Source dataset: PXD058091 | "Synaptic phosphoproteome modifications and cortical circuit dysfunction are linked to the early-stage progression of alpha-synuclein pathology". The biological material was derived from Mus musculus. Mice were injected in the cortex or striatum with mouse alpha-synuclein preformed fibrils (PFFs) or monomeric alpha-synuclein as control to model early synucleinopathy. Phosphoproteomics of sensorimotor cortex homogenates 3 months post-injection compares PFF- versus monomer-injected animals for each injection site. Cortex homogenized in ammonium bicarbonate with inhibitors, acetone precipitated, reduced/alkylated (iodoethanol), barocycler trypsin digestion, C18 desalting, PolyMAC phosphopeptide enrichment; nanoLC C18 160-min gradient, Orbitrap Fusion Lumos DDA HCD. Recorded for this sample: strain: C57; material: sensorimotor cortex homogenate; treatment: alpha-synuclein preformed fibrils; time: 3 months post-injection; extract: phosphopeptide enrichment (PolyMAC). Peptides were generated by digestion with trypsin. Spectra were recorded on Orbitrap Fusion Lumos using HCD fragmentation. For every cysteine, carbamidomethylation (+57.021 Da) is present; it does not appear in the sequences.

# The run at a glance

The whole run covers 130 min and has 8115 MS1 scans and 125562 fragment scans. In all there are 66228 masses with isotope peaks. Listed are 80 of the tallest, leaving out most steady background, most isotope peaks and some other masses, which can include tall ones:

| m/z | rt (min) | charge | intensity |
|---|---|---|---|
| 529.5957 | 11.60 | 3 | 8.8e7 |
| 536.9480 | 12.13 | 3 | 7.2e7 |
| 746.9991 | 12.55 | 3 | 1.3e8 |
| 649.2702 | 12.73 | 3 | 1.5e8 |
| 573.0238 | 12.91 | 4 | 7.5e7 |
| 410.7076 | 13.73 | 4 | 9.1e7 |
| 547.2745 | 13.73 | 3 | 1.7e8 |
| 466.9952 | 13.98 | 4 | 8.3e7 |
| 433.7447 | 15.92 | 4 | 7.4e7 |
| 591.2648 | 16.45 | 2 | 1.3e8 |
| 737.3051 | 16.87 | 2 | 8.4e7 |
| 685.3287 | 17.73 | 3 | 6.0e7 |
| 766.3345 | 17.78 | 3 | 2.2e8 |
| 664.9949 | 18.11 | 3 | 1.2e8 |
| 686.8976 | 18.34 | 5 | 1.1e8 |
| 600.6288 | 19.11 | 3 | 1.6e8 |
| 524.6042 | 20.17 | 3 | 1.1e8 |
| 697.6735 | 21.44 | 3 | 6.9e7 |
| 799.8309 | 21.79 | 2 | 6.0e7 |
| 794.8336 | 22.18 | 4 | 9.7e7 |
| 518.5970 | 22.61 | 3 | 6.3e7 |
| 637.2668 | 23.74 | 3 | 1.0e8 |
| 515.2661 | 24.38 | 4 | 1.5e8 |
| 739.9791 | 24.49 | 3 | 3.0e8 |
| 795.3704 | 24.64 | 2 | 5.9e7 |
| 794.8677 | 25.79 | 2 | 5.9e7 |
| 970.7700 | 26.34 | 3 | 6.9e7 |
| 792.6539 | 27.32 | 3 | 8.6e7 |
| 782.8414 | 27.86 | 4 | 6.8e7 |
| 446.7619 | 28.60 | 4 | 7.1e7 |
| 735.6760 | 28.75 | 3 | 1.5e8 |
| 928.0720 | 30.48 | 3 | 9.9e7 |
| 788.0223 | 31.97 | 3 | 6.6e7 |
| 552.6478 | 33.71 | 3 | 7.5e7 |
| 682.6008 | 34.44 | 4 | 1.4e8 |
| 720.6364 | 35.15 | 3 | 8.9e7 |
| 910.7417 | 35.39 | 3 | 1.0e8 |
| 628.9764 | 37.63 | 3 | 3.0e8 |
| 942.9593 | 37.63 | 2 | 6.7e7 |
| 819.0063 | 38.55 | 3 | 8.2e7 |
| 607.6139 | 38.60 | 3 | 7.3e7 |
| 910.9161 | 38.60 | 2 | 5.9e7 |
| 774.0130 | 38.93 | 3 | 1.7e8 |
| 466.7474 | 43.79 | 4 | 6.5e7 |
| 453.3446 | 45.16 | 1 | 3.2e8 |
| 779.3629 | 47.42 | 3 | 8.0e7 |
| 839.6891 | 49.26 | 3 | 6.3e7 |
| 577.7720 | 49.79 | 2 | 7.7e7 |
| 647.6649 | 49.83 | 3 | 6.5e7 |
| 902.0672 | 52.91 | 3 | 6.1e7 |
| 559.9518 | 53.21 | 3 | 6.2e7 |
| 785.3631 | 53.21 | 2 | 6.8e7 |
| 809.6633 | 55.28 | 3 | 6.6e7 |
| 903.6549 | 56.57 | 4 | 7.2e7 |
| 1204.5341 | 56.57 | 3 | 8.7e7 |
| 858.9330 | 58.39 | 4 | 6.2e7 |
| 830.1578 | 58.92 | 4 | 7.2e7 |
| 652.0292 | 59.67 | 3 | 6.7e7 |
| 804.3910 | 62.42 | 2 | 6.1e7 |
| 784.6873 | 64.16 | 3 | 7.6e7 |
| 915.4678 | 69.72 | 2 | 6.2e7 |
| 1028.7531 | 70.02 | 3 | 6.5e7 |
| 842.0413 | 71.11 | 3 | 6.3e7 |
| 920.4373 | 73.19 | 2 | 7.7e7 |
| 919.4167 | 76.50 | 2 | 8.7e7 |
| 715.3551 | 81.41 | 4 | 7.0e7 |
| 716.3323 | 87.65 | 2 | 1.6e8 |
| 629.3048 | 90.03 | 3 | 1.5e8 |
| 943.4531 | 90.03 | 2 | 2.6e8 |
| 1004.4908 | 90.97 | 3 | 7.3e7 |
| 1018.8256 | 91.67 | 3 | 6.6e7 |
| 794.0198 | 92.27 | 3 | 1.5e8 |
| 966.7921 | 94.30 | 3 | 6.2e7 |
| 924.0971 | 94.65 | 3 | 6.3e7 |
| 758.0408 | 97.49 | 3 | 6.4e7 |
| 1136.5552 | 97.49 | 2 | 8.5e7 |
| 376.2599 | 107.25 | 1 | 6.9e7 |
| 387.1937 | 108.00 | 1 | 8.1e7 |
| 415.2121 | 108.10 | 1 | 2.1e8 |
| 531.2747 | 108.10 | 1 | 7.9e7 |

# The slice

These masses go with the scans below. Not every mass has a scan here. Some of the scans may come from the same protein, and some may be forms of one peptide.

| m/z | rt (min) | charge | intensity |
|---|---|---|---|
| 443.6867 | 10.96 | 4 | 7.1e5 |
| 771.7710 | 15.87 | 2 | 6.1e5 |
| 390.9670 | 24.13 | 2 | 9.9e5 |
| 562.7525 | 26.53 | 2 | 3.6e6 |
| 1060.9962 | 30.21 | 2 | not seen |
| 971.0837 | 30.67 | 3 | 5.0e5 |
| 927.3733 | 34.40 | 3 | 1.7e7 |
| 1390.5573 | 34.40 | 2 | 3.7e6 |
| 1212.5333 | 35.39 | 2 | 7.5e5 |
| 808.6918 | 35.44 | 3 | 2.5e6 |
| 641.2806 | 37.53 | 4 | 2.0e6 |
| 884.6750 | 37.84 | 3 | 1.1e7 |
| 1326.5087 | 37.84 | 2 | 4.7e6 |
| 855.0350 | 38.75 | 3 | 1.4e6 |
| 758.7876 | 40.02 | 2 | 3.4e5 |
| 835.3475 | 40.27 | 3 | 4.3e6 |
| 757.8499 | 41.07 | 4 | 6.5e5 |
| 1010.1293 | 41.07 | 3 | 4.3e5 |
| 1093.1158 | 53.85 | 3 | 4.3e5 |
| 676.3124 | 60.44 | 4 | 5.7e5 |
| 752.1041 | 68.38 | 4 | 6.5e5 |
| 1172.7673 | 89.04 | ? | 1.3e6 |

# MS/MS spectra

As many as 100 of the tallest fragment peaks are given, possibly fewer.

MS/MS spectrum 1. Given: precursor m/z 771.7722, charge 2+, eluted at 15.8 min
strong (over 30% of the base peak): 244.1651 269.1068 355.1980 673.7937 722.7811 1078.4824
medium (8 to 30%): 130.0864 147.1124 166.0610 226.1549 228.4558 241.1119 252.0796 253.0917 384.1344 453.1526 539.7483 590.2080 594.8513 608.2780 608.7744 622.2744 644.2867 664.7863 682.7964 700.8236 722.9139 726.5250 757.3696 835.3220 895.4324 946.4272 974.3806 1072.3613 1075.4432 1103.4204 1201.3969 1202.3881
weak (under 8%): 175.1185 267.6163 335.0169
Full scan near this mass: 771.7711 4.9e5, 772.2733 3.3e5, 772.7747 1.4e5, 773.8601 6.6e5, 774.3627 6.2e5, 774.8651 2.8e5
Proposed peptides:
1) MHDS[Phospho]HLS[Phospho]SDEPK [low]
2) MHDS[Phospho]HLSS[Phospho]DEPK [low]
Labelled peaks, assuming the first: 244.1651 [y2+], 269.1068 [b2+], 722.7811 [precursor-H3PO4++], 355.1980 [y3-H2O+], 226.1549 [y2-H2O+], 384.1344 [b3+], 974.3806 [y8-H2O+], 147.1124 [y1+], 757.3696 [y7-H3PO4+], 453.1526 [b4-H3PO4+], 590.2080 [b5-H3PO4+], 1201.3969 [b10-H3PO4+], 241.1119 [a2+], 1072.3613 [b9-H3PO4+], 253.0917 [internal HD], 644.2867 [y6-H3PO4+], 130.0864 [y1-NH3+]

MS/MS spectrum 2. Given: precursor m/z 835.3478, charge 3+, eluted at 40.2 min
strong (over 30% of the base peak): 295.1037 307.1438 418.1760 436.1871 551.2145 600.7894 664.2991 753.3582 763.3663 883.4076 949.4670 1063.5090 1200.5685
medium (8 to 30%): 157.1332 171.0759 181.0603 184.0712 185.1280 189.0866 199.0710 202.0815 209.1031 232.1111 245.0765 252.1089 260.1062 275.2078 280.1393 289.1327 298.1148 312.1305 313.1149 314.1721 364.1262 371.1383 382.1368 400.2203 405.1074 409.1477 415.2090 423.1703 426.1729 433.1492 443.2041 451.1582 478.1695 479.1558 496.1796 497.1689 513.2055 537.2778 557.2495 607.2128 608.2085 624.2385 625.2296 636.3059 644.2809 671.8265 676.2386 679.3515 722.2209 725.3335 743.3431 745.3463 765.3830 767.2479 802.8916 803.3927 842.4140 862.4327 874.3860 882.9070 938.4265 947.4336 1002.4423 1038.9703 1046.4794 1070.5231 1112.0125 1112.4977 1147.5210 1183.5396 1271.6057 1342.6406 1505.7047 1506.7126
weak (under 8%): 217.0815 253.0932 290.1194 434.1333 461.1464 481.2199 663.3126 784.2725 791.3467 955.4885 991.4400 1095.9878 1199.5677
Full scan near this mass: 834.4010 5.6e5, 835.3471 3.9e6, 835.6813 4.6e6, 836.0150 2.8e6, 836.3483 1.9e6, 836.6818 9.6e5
Proposed peptides:
1) ESNS[Phospho]NQCVYAAHNSVVIDECK [medium]
2) ES[Phospho]NSNQCVYAAHNSVVIDECK [very low]
Labelled peaks, assuming the first: 307.1438 [y2+], 551.2145 [y4+], 1063.5090 [y9+], 664.2991 [y5+], 763.3663 [y6+], 753.3582 [y13++], 436.1871 [y3+], 418.1760 [y3-H2O+], 949.4670 [y8+], 1200.5685 [y10+], 600.7894 [y10++], 883.4076 [y15++ iso1], 803.3927 [y14++ iso1], 882.9070 [y15++], 671.8265 [y12++], 1271.6057 [y11+], 313.1149 [b3-H2O+], 862.4327 [y7+], 199.0710 [b2-H2O+], 184.0712 [internal SN-H2O], 802.8916 [y14++], 938.4265 [y16-NH3++], 252.1089 [internal HN], 232.1111 [internal CV-CO], 1342.6406 [y12+], 289.1327 [y2-H2O+], 1506.7126 [y13+ iso1], 260.1062 [internal CV], 209.1031 [internal AH], 1046.4794 [y9-NH3+], 1505.7047 [y13+], 189.0866 [a2+], 280.1393 [internal AAH], 636.3059 [y11++], 443.2041 [internal YAAH], 405.1074 [internal DEC], 722.2209 [b6-H2O+], 202.0815 [internal SN], 400.2203 [internal NSVV], 423.1703 [internal CVY], 1183.5396 [y10-NH3+], 245.0765 [internal DE], 874.3860 [y15-NH3++], 290.1194 [y2-NH3+], 217.0815 [b2+], 663.3126 [y12-NH3++]

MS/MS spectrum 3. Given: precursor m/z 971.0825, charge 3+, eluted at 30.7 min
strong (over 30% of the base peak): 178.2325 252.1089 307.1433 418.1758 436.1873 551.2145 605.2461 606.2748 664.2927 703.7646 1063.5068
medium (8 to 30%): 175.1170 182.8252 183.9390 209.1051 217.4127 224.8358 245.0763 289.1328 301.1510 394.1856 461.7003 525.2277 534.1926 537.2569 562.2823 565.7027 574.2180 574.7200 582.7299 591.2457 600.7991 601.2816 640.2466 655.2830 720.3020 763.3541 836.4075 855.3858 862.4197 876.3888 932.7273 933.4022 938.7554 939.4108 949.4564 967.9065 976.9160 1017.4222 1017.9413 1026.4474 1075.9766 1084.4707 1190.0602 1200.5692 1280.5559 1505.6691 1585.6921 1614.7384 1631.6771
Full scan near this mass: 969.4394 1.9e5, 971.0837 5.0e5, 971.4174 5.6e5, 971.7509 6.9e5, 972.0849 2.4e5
Proposed peptides:
1) NHRES[Phospho]NSNQCVYAAHNSVVIDECK [medium]
2) NHRESNS[Phospho]NQCVYAAHNSVVIDECK [very low]
Labelled peaks, assuming the first: 307.1433 [y2+], 551.2145 [y4+], 418.1758 [y3-H2O+], 1063.5068 [y9+], 436.1873 [y3+], 606.2748 [b5-H3PO4+], 703.7646 [b11++], 252.1089 [b2+], 605.2461 [b10-H3PO4++], 664.2927 [y5+], 862.4197 [y7+], 600.7991 [y10++], 1200.5692 [y10+], 537.2569 [b4+], 525.2277 [b9-H3PO4++], 301.1510 [internal NSV], 763.3541 [y6+], 949.4564 [y8+], 574.7200 [b9++ iso1], 565.7027 [b9-NH3++], 289.1328 [y2-H2O+], 574.2180 [b9++], 245.0763 [internal DE], 394.1856 [internal AAHN], 209.1051 [internal AH], 534.1926 [y4-NH3+]

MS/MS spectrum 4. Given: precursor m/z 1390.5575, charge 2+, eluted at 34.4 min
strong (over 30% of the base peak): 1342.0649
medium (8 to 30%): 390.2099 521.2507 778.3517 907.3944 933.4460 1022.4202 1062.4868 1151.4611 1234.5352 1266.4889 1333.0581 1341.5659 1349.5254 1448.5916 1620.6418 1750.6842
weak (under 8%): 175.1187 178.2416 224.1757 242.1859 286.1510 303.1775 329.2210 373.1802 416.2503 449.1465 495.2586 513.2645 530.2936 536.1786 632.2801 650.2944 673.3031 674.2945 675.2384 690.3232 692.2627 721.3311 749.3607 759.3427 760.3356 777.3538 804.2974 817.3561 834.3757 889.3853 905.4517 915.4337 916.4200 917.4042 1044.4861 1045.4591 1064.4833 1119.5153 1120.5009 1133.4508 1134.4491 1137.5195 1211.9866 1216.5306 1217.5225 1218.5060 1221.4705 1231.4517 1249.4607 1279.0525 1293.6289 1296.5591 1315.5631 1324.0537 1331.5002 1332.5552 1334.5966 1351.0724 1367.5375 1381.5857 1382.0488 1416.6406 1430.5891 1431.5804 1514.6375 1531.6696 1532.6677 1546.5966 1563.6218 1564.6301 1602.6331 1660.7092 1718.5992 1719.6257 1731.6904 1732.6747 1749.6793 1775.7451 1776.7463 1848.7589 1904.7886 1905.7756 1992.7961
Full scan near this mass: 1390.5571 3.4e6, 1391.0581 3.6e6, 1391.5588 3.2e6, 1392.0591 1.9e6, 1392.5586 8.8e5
Proposed peptides:
1) KLSSNCSGVEGDVT[Phospho]DEDEGAEMSQR [high]
Labelled peaks: 907.3944 [y8+], 1341.5659 [precursor-H3PO4++], 1151.4611 [y10+], 778.3517 [y7+], 1448.5916 [y13-H3PO4+], 521.2507 [y4+], 1620.6418 [y15-H3PO4+], 1234.5352 [b12+], 1266.4889 [y11+], 1062.4868 [b10+], 933.4460 [b9+], 390.2099 [y3+], 1349.5254 [y12-H3PO4+], 1750.6842 [y16-H3PO4+ iso1], 1022.4202 [y9+], 175.1187 [y1+], 650.2944 [y5+], 1749.6793 [y16-H3PO4+], 1532.6677 [b15-H3PO4+ iso1], 1905.7756 [y18-H3PO4+], 777.3538 [b7+], 889.3853 [y8-H2O+], 690.3232 [b6+], 905.4517 [a9+], 1416.6406 [b14-H3PO4+], 303.1775 [y2+], 1134.4491 [y10-H2O+ iso1], 721.3311 [y6+], 1564.6301 [y14-H3PO4+ iso1], 1133.4508 [y10-H2O+], 1776.7463 [b17-H3PO4+ iso1], 1531.6696 [b15-H3PO4+], 1992.7961 [y19-H3PO4+], 513.2645 [b5-NH3+], 1382.0488 [precursor-NH3++], 1563.6218 [y14-H3PO4+], 1217.5225 [b12-NH3+], 1775.7451 [b17-H3PO4+], 242.1859 [b2+], 834.3757 [b8+], 530.2936 [b5+], 1045.4591 [b10-NH3+], 760.3356 [b7-NH3+], 1848.7589 [y17-H3PO4+], 329.2210 [b3+], 449.1465 [internal SSNC], 1119.5153 [b11+], 1044.4861 [b10-H2O+], 916.4200 [b9-NH3+], 1216.5306 [b12-H2O+], 1904.7886 [b18-H3PO4+], 286.1510 [y2-NH3+], 632.2801 [y5-H2O+], 224.1757 [b2-H2O+], 759.3427 [b7-H2O+], 673.3031 [b6-NH3+], 817.3561 [b8-NH3+], 416.2503 [b4+], 373.1802 [y3-NH3+], 915.4337 [b9-H2O+], 749.3607 [a7+], 1660.7092 [b16-H3PO4+], 1249.4607 [y11-NH3+]

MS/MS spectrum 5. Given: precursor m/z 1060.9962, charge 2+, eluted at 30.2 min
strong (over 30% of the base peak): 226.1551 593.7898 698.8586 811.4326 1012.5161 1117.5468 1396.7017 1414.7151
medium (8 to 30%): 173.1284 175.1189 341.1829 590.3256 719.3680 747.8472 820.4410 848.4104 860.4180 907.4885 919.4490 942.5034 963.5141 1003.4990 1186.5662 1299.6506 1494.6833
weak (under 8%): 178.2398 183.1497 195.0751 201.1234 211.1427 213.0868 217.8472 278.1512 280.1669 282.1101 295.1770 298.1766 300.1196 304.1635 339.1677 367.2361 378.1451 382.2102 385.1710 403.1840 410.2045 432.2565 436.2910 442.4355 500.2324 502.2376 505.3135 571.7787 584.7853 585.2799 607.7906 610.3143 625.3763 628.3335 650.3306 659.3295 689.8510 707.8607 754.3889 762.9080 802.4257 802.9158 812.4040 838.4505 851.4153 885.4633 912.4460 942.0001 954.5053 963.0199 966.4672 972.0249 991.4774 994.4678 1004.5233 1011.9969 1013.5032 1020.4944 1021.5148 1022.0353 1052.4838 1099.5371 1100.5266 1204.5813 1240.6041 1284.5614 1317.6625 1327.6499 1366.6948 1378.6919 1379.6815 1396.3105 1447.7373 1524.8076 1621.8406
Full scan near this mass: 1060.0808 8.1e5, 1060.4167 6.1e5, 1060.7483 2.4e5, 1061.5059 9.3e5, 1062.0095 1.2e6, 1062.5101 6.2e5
Proposed peptides:
1) NSYPDLAVGSLSDS[Phospho]VTIFR [very low]
2) NSYPDLAVGSLSDSVT[Phospho]IFR [very low]
3) NSYPDLAVGSLS[Phospho]DSVTIFR [very low]
Labelled peaks, assuming the first: 1117.5468 [b11+], 593.7898 [y10-H2O++], 860.4180 [b8+], 1186.5662 [b12-H2O+], 175.1189 [y1+], 1099.5371 [b11-H2O+], 1100.5266 [b11-NH3+], 1011.9969 [precursor-H3PO4++], 1204.5813 [b12+], 1052.4838 [precursor-NH3++]

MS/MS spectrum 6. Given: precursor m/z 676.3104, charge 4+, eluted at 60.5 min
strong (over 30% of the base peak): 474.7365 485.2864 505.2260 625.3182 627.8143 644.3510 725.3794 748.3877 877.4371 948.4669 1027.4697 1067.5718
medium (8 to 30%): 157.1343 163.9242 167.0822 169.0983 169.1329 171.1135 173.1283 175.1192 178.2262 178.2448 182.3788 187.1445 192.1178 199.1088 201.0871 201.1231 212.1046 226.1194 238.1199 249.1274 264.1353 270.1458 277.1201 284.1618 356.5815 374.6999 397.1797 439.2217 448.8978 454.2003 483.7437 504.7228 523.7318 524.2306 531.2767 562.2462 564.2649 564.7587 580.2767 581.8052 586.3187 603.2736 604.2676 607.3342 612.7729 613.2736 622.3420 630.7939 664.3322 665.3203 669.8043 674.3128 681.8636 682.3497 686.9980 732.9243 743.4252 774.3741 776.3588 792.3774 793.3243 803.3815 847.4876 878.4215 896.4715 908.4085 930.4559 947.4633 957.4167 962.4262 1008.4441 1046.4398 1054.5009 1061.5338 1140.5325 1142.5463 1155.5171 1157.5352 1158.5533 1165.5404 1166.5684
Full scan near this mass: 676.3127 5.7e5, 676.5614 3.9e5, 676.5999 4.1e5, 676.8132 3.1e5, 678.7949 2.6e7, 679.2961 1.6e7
Proposed peptides:
1) TPSELHNDNFSLSTIAEGS[Phospho]HPNVR [high]
Labelled peaks: 485.2864 [y4+], 948.4669 [y9-H3PO4+], 748.3877 [y7-H3PO4+], 725.3794 [y14-H3PO4++], 877.4371 [y8-H3PO4+], 625.3182 [y12-H3PO4++], 474.7365 [y9-H3PO4++], 613.2736 [b11-NH3++], 171.1135 [a2+], 531.2767 [y10-H3PO4++], 504.7228 [b9++], 962.4262 [y17++], 612.7729 [b11-H2O++], 199.1088 [b2+], 1046.4398 [y9+], 173.1283 [internal SL-CO], 1155.5171 [b10+], 397.1797 [b4-H2O+], 175.1192 [y1+], 581.8052 [y11-H3PO4++], 201.1231 [internal SL], 622.3420 [y5+], 665.3203 [b6+], 580.2767 [y10++], 1061.5338 [y10-H3PO4+], 524.2306 [y9++ iso1], 1008.4441 [b9+], 523.7318 [y9++], 674.3128 [y12++], 374.6999 [y7-H3PO4++], 669.8043 [b12-NH3++], 957.4167 [y8-H2O+], 681.8636 [y13-H3PO4++], 774.3741 [y14++], 630.7939 [y11++], 439.2217 [y8-H3PO4++], 201.0871 [internal AE], 212.1046 [internal PN]

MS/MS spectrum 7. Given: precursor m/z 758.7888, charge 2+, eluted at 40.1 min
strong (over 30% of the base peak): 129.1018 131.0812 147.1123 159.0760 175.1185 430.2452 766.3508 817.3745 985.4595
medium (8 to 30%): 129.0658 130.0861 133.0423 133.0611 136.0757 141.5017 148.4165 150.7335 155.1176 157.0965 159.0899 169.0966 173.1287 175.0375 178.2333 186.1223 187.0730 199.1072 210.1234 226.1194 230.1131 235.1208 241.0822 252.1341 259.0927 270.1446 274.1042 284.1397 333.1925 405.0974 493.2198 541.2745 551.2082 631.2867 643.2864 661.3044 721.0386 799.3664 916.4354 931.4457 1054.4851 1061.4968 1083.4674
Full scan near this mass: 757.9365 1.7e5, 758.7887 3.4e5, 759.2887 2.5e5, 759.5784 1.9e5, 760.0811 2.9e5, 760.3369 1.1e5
Proposed peptides:
1) SADCS[Phospho]VEEEPWK [high]
Labelled peaks: 129.1018 [y1-H2O+], 430.2452 [y3+], 817.3745 [y6+], 159.0760 [b2+], 131.0812 [a2+], 147.1123 [y1+], 985.4595 [y8-H3PO4+], 916.4354 [y7+], 541.2745 [y4-H2O+], 274.1042 [b3+], 799.3664 [y6-H2O+], 133.0423 [imm. C(cam)], 333.1925 [y2+], 130.0861 [y1-NH3+], 159.0899 [imm. W]

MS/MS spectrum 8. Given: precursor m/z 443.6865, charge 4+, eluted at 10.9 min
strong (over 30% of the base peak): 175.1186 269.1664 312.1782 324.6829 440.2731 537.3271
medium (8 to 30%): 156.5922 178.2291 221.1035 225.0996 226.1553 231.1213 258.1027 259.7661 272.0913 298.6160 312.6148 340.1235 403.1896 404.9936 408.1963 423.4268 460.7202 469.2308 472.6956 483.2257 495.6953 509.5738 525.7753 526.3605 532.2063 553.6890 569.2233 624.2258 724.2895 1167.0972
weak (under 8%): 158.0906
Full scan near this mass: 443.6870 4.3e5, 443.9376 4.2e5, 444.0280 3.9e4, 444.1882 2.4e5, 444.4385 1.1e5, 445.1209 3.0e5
Proposed peptides:
1) M[Oxidation]HDSHLSS[Phospho]DEPKHR [low]
2) M[Oxidation]HDSHLS[Phospho]SDEPKHR [low]
Labelled peaks, assuming the first: 269.1664 [y4++], 312.1782 [y2+], 175.1186 [y1+], 440.2731 [y3+], 537.3271 [y4+], 324.6829 [y5-H2O++], 226.1553 [internal PK], 221.1035 [b2-CH4SO+], 624.2258 [b5+], 469.2308 [y8-H3PO4++], 553.6890 [b9++], 156.5922 [y2++], 225.0996 [internal SH], 569.2233 [b10-H3PO4++], 525.7753 [y9-H3PO4++], 340.1235 [internal HDS], 312.6148 [b5++], 158.0906 [y1-NH3+]

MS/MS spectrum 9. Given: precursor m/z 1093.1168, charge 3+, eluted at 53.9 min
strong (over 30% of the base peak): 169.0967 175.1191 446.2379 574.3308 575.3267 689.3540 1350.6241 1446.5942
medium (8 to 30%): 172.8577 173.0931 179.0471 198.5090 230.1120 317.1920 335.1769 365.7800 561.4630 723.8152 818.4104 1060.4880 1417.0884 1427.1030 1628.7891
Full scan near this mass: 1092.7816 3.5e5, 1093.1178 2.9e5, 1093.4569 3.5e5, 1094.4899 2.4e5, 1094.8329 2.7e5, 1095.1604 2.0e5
Proposed peptides: no peptide assigned

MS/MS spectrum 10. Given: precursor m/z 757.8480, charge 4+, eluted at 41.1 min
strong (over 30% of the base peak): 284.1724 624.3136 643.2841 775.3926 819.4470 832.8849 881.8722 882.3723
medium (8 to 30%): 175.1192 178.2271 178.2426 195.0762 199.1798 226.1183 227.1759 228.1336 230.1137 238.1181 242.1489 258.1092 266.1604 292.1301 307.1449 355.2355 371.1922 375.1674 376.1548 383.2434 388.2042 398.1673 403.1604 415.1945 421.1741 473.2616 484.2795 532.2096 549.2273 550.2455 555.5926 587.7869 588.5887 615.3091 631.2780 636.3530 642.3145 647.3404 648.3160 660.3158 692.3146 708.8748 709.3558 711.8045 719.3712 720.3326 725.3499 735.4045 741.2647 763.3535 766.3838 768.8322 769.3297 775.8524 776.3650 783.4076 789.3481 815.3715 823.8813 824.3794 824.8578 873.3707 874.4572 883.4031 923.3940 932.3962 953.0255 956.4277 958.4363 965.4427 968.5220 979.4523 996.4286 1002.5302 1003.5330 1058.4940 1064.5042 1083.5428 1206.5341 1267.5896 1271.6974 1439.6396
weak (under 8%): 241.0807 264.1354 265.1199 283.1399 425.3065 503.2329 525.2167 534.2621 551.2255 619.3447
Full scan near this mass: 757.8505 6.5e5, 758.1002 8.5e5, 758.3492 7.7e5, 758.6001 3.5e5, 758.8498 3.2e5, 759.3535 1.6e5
Proposed peptides:
1) ILQEYQVQYTPQGDS[Phospho]DDGKGNQTVHK [high]
Labelled peaks: 832.8849 [y16-H3PO4++], 882.3723 [y16++ iso1], 881.8722 [y16++], 284.1724 [y2+], 775.3926 [b6+], 783.4076 [y7+], 199.1798 [a2+], 484.2795 [b4+], 720.3326 [y14-H3PO4++], 968.5220 [y9+], 883.4031 [y17-H3PO4++], 874.4572 [b7+], 769.3297 [y14++], 647.3404 [b5+], 709.3558 [y6-NH3+], 398.1673 [internal PQGD], 227.1759 [b2+], 266.1604 [y2-H2O+], 1439.6396 [y14-H3PO4+], 923.3940 [y17-H2O++], 421.1741 [internal QEY], 1083.5428 [y10+], 1003.5330 [b8+ iso1], 1002.5302 [b8+], 932.3962 [y17++], 371.1922 [internal LQE], 383.2434 [y3+], 403.1604 [internal QEY-H2O], 549.2273 [internal QEYQ], 1267.5896 [y12-H3PO4+], 766.3838 [y7-NH3+], 873.3707 [y16-NH3++], 355.2355 [b3+], 283.1399 [internal PQG], 619.3447 [a5+]

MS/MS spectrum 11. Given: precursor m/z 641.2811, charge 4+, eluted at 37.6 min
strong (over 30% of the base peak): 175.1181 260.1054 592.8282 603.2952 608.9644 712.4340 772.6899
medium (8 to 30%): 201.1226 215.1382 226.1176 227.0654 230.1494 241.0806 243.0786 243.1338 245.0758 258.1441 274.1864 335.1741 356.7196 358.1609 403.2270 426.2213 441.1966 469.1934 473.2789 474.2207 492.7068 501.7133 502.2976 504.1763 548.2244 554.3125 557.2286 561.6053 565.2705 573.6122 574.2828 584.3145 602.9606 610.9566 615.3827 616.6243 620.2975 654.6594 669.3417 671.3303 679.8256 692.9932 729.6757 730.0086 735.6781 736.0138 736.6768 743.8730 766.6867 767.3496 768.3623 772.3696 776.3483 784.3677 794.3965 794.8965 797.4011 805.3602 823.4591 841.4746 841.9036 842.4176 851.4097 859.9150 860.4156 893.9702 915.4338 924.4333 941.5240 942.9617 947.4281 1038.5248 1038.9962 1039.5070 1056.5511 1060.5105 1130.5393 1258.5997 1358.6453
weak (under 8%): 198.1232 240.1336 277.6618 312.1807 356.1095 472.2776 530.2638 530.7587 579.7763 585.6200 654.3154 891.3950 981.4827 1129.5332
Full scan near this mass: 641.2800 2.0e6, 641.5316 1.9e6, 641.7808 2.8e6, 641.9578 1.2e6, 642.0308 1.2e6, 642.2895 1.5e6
Proposed peptides:
1) MQEDIEMTKTQS[Phospho]IYDDKNHR [fairly high]
2) MQEDIEMTKT[Phospho]QSIYDDKNHR [very low]
Labelled peaks, assuming the first: 175.1181 [y1+], 260.1054 [b2+], 947.4281 [y7+], 860.4156 [y14-H3PO4++ iso1], 794.8965 [y13-H3PO4++ iso1], 679.8256 [y11-H3PO4++], 784.3677 [y6+], 924.4333 [y15-H3PO4++], 426.2213 [y3+], 859.9150 [y14-H3PO4++], 335.1741 [y5++], 554.3125 [y4+], 794.3965 [y13-H3PO4++], 669.3417 [y5+], 743.8730 [y12-H3PO4++], 243.0786 [b2-NH3+], 767.3496 [y6-NH3+], 474.2207 [y7++], 358.1609 [internal EDI], 565.2705 [y9-H3PO4++], 1130.5393 [y9-H3PO4+ iso1], 1060.5105 [y8+], 504.1763 [b4+], 1358.6453 [y11-H3PO4+], 277.6618 [y4++], 1129.5332 [y9-H3PO4+], 530.7587 [y8++], 312.1807 [y2+]

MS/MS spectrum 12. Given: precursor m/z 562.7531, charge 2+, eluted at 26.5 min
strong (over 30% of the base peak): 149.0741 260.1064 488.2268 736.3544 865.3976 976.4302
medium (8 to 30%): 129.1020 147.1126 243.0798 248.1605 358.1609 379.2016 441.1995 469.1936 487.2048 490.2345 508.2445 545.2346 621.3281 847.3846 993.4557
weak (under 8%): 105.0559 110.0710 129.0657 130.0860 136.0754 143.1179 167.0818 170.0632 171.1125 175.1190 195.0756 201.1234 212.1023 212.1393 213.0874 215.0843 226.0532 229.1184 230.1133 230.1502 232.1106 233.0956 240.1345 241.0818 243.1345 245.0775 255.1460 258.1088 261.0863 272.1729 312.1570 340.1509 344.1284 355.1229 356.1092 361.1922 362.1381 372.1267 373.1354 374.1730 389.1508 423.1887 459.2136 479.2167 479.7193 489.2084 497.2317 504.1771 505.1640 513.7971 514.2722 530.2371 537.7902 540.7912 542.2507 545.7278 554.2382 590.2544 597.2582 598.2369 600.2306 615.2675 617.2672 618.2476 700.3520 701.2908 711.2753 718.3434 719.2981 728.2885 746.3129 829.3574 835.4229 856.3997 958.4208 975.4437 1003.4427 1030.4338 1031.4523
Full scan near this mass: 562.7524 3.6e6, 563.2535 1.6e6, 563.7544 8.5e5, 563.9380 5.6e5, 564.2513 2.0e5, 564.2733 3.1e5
Proposed peptides:
1) MQEDIEMTK [high]
Labelled peaks: 865.3976 [y7+], 976.4302 [y8-NH3+], 260.1064 [b2+], 736.3544 [y6+], 488.2268 [y8-H2O++], 508.2445 [y4+], 379.2016 [y3+], 248.1605 [y2+], 621.3281 [y5+], 993.4557 [y8+], 243.0798 [b2-NH3+], 129.1020 [y1-H2O+], 847.3846 [y7-H2O+], 147.1126 [y1+], 358.1609 [internal EDI], 487.2048 [internal EDIE], 490.2345 [y4-H2O+], 130.0860 [y1-NH3+], 243.1345 [internal IE], 389.1508 [b3+], 975.4437 [y8-H2O+], 245.0775 [internal ED], 230.1502 [y2-H2O+], 201.1234 [internal DI-CO], 258.1088 [internal QE], 340.1509 [internal EDI-H2O], 554.2382 [precursor-NH3++], 373.1354 [internal QED], 497.2317 [y8++], 504.1771 [b4+], 344.1284 [internal EMT-H2O], 233.0956 [internal MT], 361.1922 [y3-H2O+], 229.1184 [internal DI], 232.1106 [a2+], 372.1267 [b3-NH3+], 362.1381 [internal EMT], 728.2885 [b6-H2O+], 718.3434 [y6-H2O+], 215.0843 [internal MT-H2O], 374.1730 [internal IEM], 355.1229 [internal QED-H2O], 230.1133 [internal QE-CO], 600.2306 [b5-NH3+]

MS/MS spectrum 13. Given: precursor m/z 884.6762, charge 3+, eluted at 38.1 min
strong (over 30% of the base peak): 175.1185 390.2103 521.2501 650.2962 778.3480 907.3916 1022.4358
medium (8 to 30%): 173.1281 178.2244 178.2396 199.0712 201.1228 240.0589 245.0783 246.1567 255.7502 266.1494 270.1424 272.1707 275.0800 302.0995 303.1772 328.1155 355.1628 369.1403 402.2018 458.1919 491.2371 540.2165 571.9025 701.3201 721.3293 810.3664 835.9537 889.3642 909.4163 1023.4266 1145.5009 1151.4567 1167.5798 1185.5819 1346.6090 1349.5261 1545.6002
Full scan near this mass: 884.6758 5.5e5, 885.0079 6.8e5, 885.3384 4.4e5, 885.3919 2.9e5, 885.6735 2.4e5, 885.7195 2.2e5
Against scan 4, this peptide measures about 128.09 Da lighter. Recurring here: scan 4's y3+, y4+, y5+, y6+, y7+, y8+, y9+ and y10+. Shifted by that mass: that scan's b3+ to 201.1228 (b2+ here), b5+ to 402.2018 (b4+ here).
Proposed peptides:
1) LSSNCSGVEGDVT[Phospho]DEDEGAEMSQR [fairly high]
2) LSSNCS[Phospho]GVEGDVTDEDEGAEMSQR [very low]
Labelled peaks, assuming the first: 778.3480 [y7+], 521.2501 [y4+], 1022.4358 [y9+], 650.2962 [y5+], 907.3916 [y8+], 390.2103 [y3+], 175.1185 [y1+], 1349.5261 [y12-H3PO4+], 721.3293 [y6+], 1151.4567 [y10+], 245.0783 [internal DE], 201.1228 [b2+], 303.1772 [y2+], 275.0800 [internal NC], 402.2018 [b4+], 270.1424 [b3-H2O+], 302.0995 [internal EGD], 173.1281 [a2+]

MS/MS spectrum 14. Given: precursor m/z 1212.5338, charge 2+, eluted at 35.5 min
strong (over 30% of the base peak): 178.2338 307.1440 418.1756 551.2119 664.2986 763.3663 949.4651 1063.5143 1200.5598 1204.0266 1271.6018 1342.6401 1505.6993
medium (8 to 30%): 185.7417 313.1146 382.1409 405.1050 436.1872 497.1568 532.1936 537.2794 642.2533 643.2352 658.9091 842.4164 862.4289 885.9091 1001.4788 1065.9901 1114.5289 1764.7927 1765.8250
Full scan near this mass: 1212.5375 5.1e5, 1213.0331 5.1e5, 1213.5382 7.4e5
Proposed peptides:
1) ESNSNQCVYAAHNSVVIDECK [high]
Labelled peaks: 307.1440 [y2+], 551.2119 [y4+], 763.3663 [y6+], 1200.5598 [y10+], 664.2986 [y5+], 1505.6993 [y13+], 1063.5143 [y9+], 1271.6018 [y11+], 418.1756 [y3-H2O+], 1342.6401 [y12+], 949.4651 [y8+], 1204.0266 [precursor-NH3++], 436.1872 [y3+], 1764.7927 [y15+], 642.2533 [b6-H2O+], 862.4289 [y7+], 405.1050 [internal DEC], 643.2352 [b6-NH3+], 313.1146 [b3-H2O+], 532.1936 [b5+]

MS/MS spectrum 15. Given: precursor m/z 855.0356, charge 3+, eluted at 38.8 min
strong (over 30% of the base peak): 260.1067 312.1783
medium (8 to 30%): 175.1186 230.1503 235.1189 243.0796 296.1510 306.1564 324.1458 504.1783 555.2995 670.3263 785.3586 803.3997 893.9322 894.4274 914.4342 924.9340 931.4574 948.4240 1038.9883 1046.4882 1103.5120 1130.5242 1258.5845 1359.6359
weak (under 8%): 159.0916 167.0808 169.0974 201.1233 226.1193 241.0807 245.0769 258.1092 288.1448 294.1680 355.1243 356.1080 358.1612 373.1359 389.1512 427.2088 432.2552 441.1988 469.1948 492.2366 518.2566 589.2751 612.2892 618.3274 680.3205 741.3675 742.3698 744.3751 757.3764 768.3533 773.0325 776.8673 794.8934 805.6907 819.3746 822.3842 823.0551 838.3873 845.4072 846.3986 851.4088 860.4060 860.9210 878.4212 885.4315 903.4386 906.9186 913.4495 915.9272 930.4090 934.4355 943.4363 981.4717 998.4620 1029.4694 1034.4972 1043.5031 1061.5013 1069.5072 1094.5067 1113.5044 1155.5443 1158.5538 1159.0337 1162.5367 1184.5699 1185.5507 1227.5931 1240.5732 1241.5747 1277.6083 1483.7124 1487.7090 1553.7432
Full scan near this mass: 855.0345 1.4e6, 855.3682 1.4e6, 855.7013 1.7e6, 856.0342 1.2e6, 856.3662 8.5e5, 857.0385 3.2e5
Proposed peptides:
1) MQEDIEMTKTQSIY[Phospho]DDKN[Deamidated]HR [low]
Labelled peaks: 312.1783 [y2+], 260.1067 [b2+], 175.1186 [y1+], 555.2995 [y4+], 243.0796 [b2-NH3+], 670.3263 [y5+], 785.3586 [y6+], 504.1783 [b4+], 389.1512 [b3+], 373.1359 [internal QED], 822.3842 [precursor-H3PO4+++], 358.1612 [internal EDI], 294.1680 [y2-H2O+], 427.2088 [y3+], 355.1243 [internal QED-H2O], 768.3533 [b13++]

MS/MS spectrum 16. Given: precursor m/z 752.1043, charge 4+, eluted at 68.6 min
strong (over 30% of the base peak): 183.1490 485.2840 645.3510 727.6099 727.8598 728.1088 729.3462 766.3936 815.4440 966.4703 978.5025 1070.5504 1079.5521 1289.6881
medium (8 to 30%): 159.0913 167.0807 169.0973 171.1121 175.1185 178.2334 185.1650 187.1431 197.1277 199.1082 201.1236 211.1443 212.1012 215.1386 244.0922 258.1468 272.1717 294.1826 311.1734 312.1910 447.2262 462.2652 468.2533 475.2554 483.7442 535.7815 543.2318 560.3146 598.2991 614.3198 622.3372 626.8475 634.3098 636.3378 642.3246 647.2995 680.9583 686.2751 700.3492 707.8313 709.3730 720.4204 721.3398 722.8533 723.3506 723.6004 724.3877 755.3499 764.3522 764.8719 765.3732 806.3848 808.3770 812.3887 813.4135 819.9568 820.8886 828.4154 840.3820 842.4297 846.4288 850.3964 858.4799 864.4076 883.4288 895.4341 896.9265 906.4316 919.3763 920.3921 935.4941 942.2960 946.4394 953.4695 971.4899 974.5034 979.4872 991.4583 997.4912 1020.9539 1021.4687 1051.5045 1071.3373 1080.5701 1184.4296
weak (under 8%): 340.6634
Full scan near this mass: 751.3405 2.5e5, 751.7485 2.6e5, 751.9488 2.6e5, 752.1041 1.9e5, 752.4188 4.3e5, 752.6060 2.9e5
Against scan 6, this peptide measures about 303.18 Da heavier. Recurring here: that scan's y1+, y4+ and y5+.
Proposed peptides:
1) FRT[Phospho]PSELHNDNFSLSTIAEGSHPNVR [medium]
2) FRTPS[Phospho]ELHNDNFSLSTIAEGSHPNVR [very low]
Labelled peaks, assuming the first: 1079.5521 [y10+], 727.8598 [precursor-H3PO4++++ iso1], 485.2840 [y4+], 966.4703 [y9+], 728.1088 [precursor-H3PO4++++ iso2], 727.6099 [precursor-H3PO4++++], 766.3936 [y7+], 175.1185 [y1+], 895.4341 [y8+], 647.2995 [b11-H3PO4++], 468.2533 [y4-NH3+], 971.4899 [b17-H3PO4++], 764.3522 [b13-H3PO4++], 622.3372 [y5+], 709.3730 [y6+], 813.4135 [b7-H3PO4+], 820.8886 [b14-H3PO4++], 700.3492 [b6-H3PO4+], 979.4872 [y18++], 864.4076 [b15-H3PO4++], 483.7442 [y9++]

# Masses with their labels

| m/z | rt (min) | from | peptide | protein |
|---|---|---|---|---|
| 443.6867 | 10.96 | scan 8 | M[Oxidation]HDSHLSS[Phospho]DEPKHR (site uncertain) | Slc1a2 |
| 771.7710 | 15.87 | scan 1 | MHDS[Phospho]HLS[Phospho]SDEPK (site uncertain) | Slc1a2 |
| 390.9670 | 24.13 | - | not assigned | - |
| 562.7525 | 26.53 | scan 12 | MQEDIEMTK | Slc1a2 |
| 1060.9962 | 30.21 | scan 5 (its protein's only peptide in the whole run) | NSYPDLAVGSLSDS[Phospho]VTIFR (only a guess) | Itga6, if the peptide is right (rests on one peptide) |
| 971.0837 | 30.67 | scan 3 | NHRES[Phospho]NSNQCVYAAHNSVVIDECK (site uncertain) | Slc1a2 |
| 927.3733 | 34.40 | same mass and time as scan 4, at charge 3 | KLSSNCSGVEGDVT[Phospho]DEDEGAEMSQR | Plcl2 |
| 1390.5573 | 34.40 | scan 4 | KLSSNCSGVEGDVT[Phospho]DEDEGAEMSQR | Plcl2 |
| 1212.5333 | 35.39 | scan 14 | ESNSNQCVYAAHNSVVIDECK | Slc1a2 |
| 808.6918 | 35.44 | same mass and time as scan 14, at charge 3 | ESNSNQCVYAAHNSVVIDECK | Slc1a2 |
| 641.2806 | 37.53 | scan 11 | MQEDIEMTKTQS[Phospho]IYDDKNHR (site uncertain) | Slc1a2 |
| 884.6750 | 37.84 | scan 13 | LSSNCSGVEGDVT[Phospho]DEDEGAEMSQR (site uncertain) | Plcl2 |
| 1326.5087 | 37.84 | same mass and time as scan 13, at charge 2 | LSSNCSGVEGDVT[Phospho]DEDEGAEMSQR (site uncertain) | Plcl2 |
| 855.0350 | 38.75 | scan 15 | MQEDIEMTKTQSIY[Phospho]DDKN[Deamidated]HR (only a guess) | Slc1a2, if the peptide is right |
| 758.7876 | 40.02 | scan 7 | SADCS[Phospho]VEEEPWK | Slc1a2 |
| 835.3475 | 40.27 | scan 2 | ESNS[Phospho]NQCVYAAHNSVVIDECK (site uncertain) | Slc1a2 |
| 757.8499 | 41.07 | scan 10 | ILQEYQVQYTPQGDS[Phospho]DDGKGNQTVHK | Gls |
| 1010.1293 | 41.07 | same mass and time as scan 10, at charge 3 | ILQEYQVQYTPQGDS[Phospho]DDGKGNQTVHK | Gls |
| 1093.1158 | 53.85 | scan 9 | not assigned | - |
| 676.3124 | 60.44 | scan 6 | TPSELHNDNFSLSTIAEGS[Phospho]HPNVR | Cspg5 |
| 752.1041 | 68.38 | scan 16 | FRT[Phospho]PSELHNDNFSLSTIAEGSHPNVR (site uncertain) | Cspg5 |
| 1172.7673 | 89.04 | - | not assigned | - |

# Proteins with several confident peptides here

- Scans 1, 2, 3, 7, 8, 11, 12 and 14: 7 peptides of Excitatory amino acid transporter 2 (Slc1a2, P43006). These scans cover residues 18-31, 509-549 and 558-569 of its 572 residues. Scan 15 may belong here too.
- Scans 4 and 13: 2 peptides of Inactive phospholipase C-like protein 2 (Plcl2, Q8K394). These scans cover residues 572-596 of its 1128 residues.
- Scans 6 and 16: 2 peptides of Chondroitin sulfate proteoglycan 5 (Cspg5, Q71M36). These scans cover residues 463-488 of its 566 residues.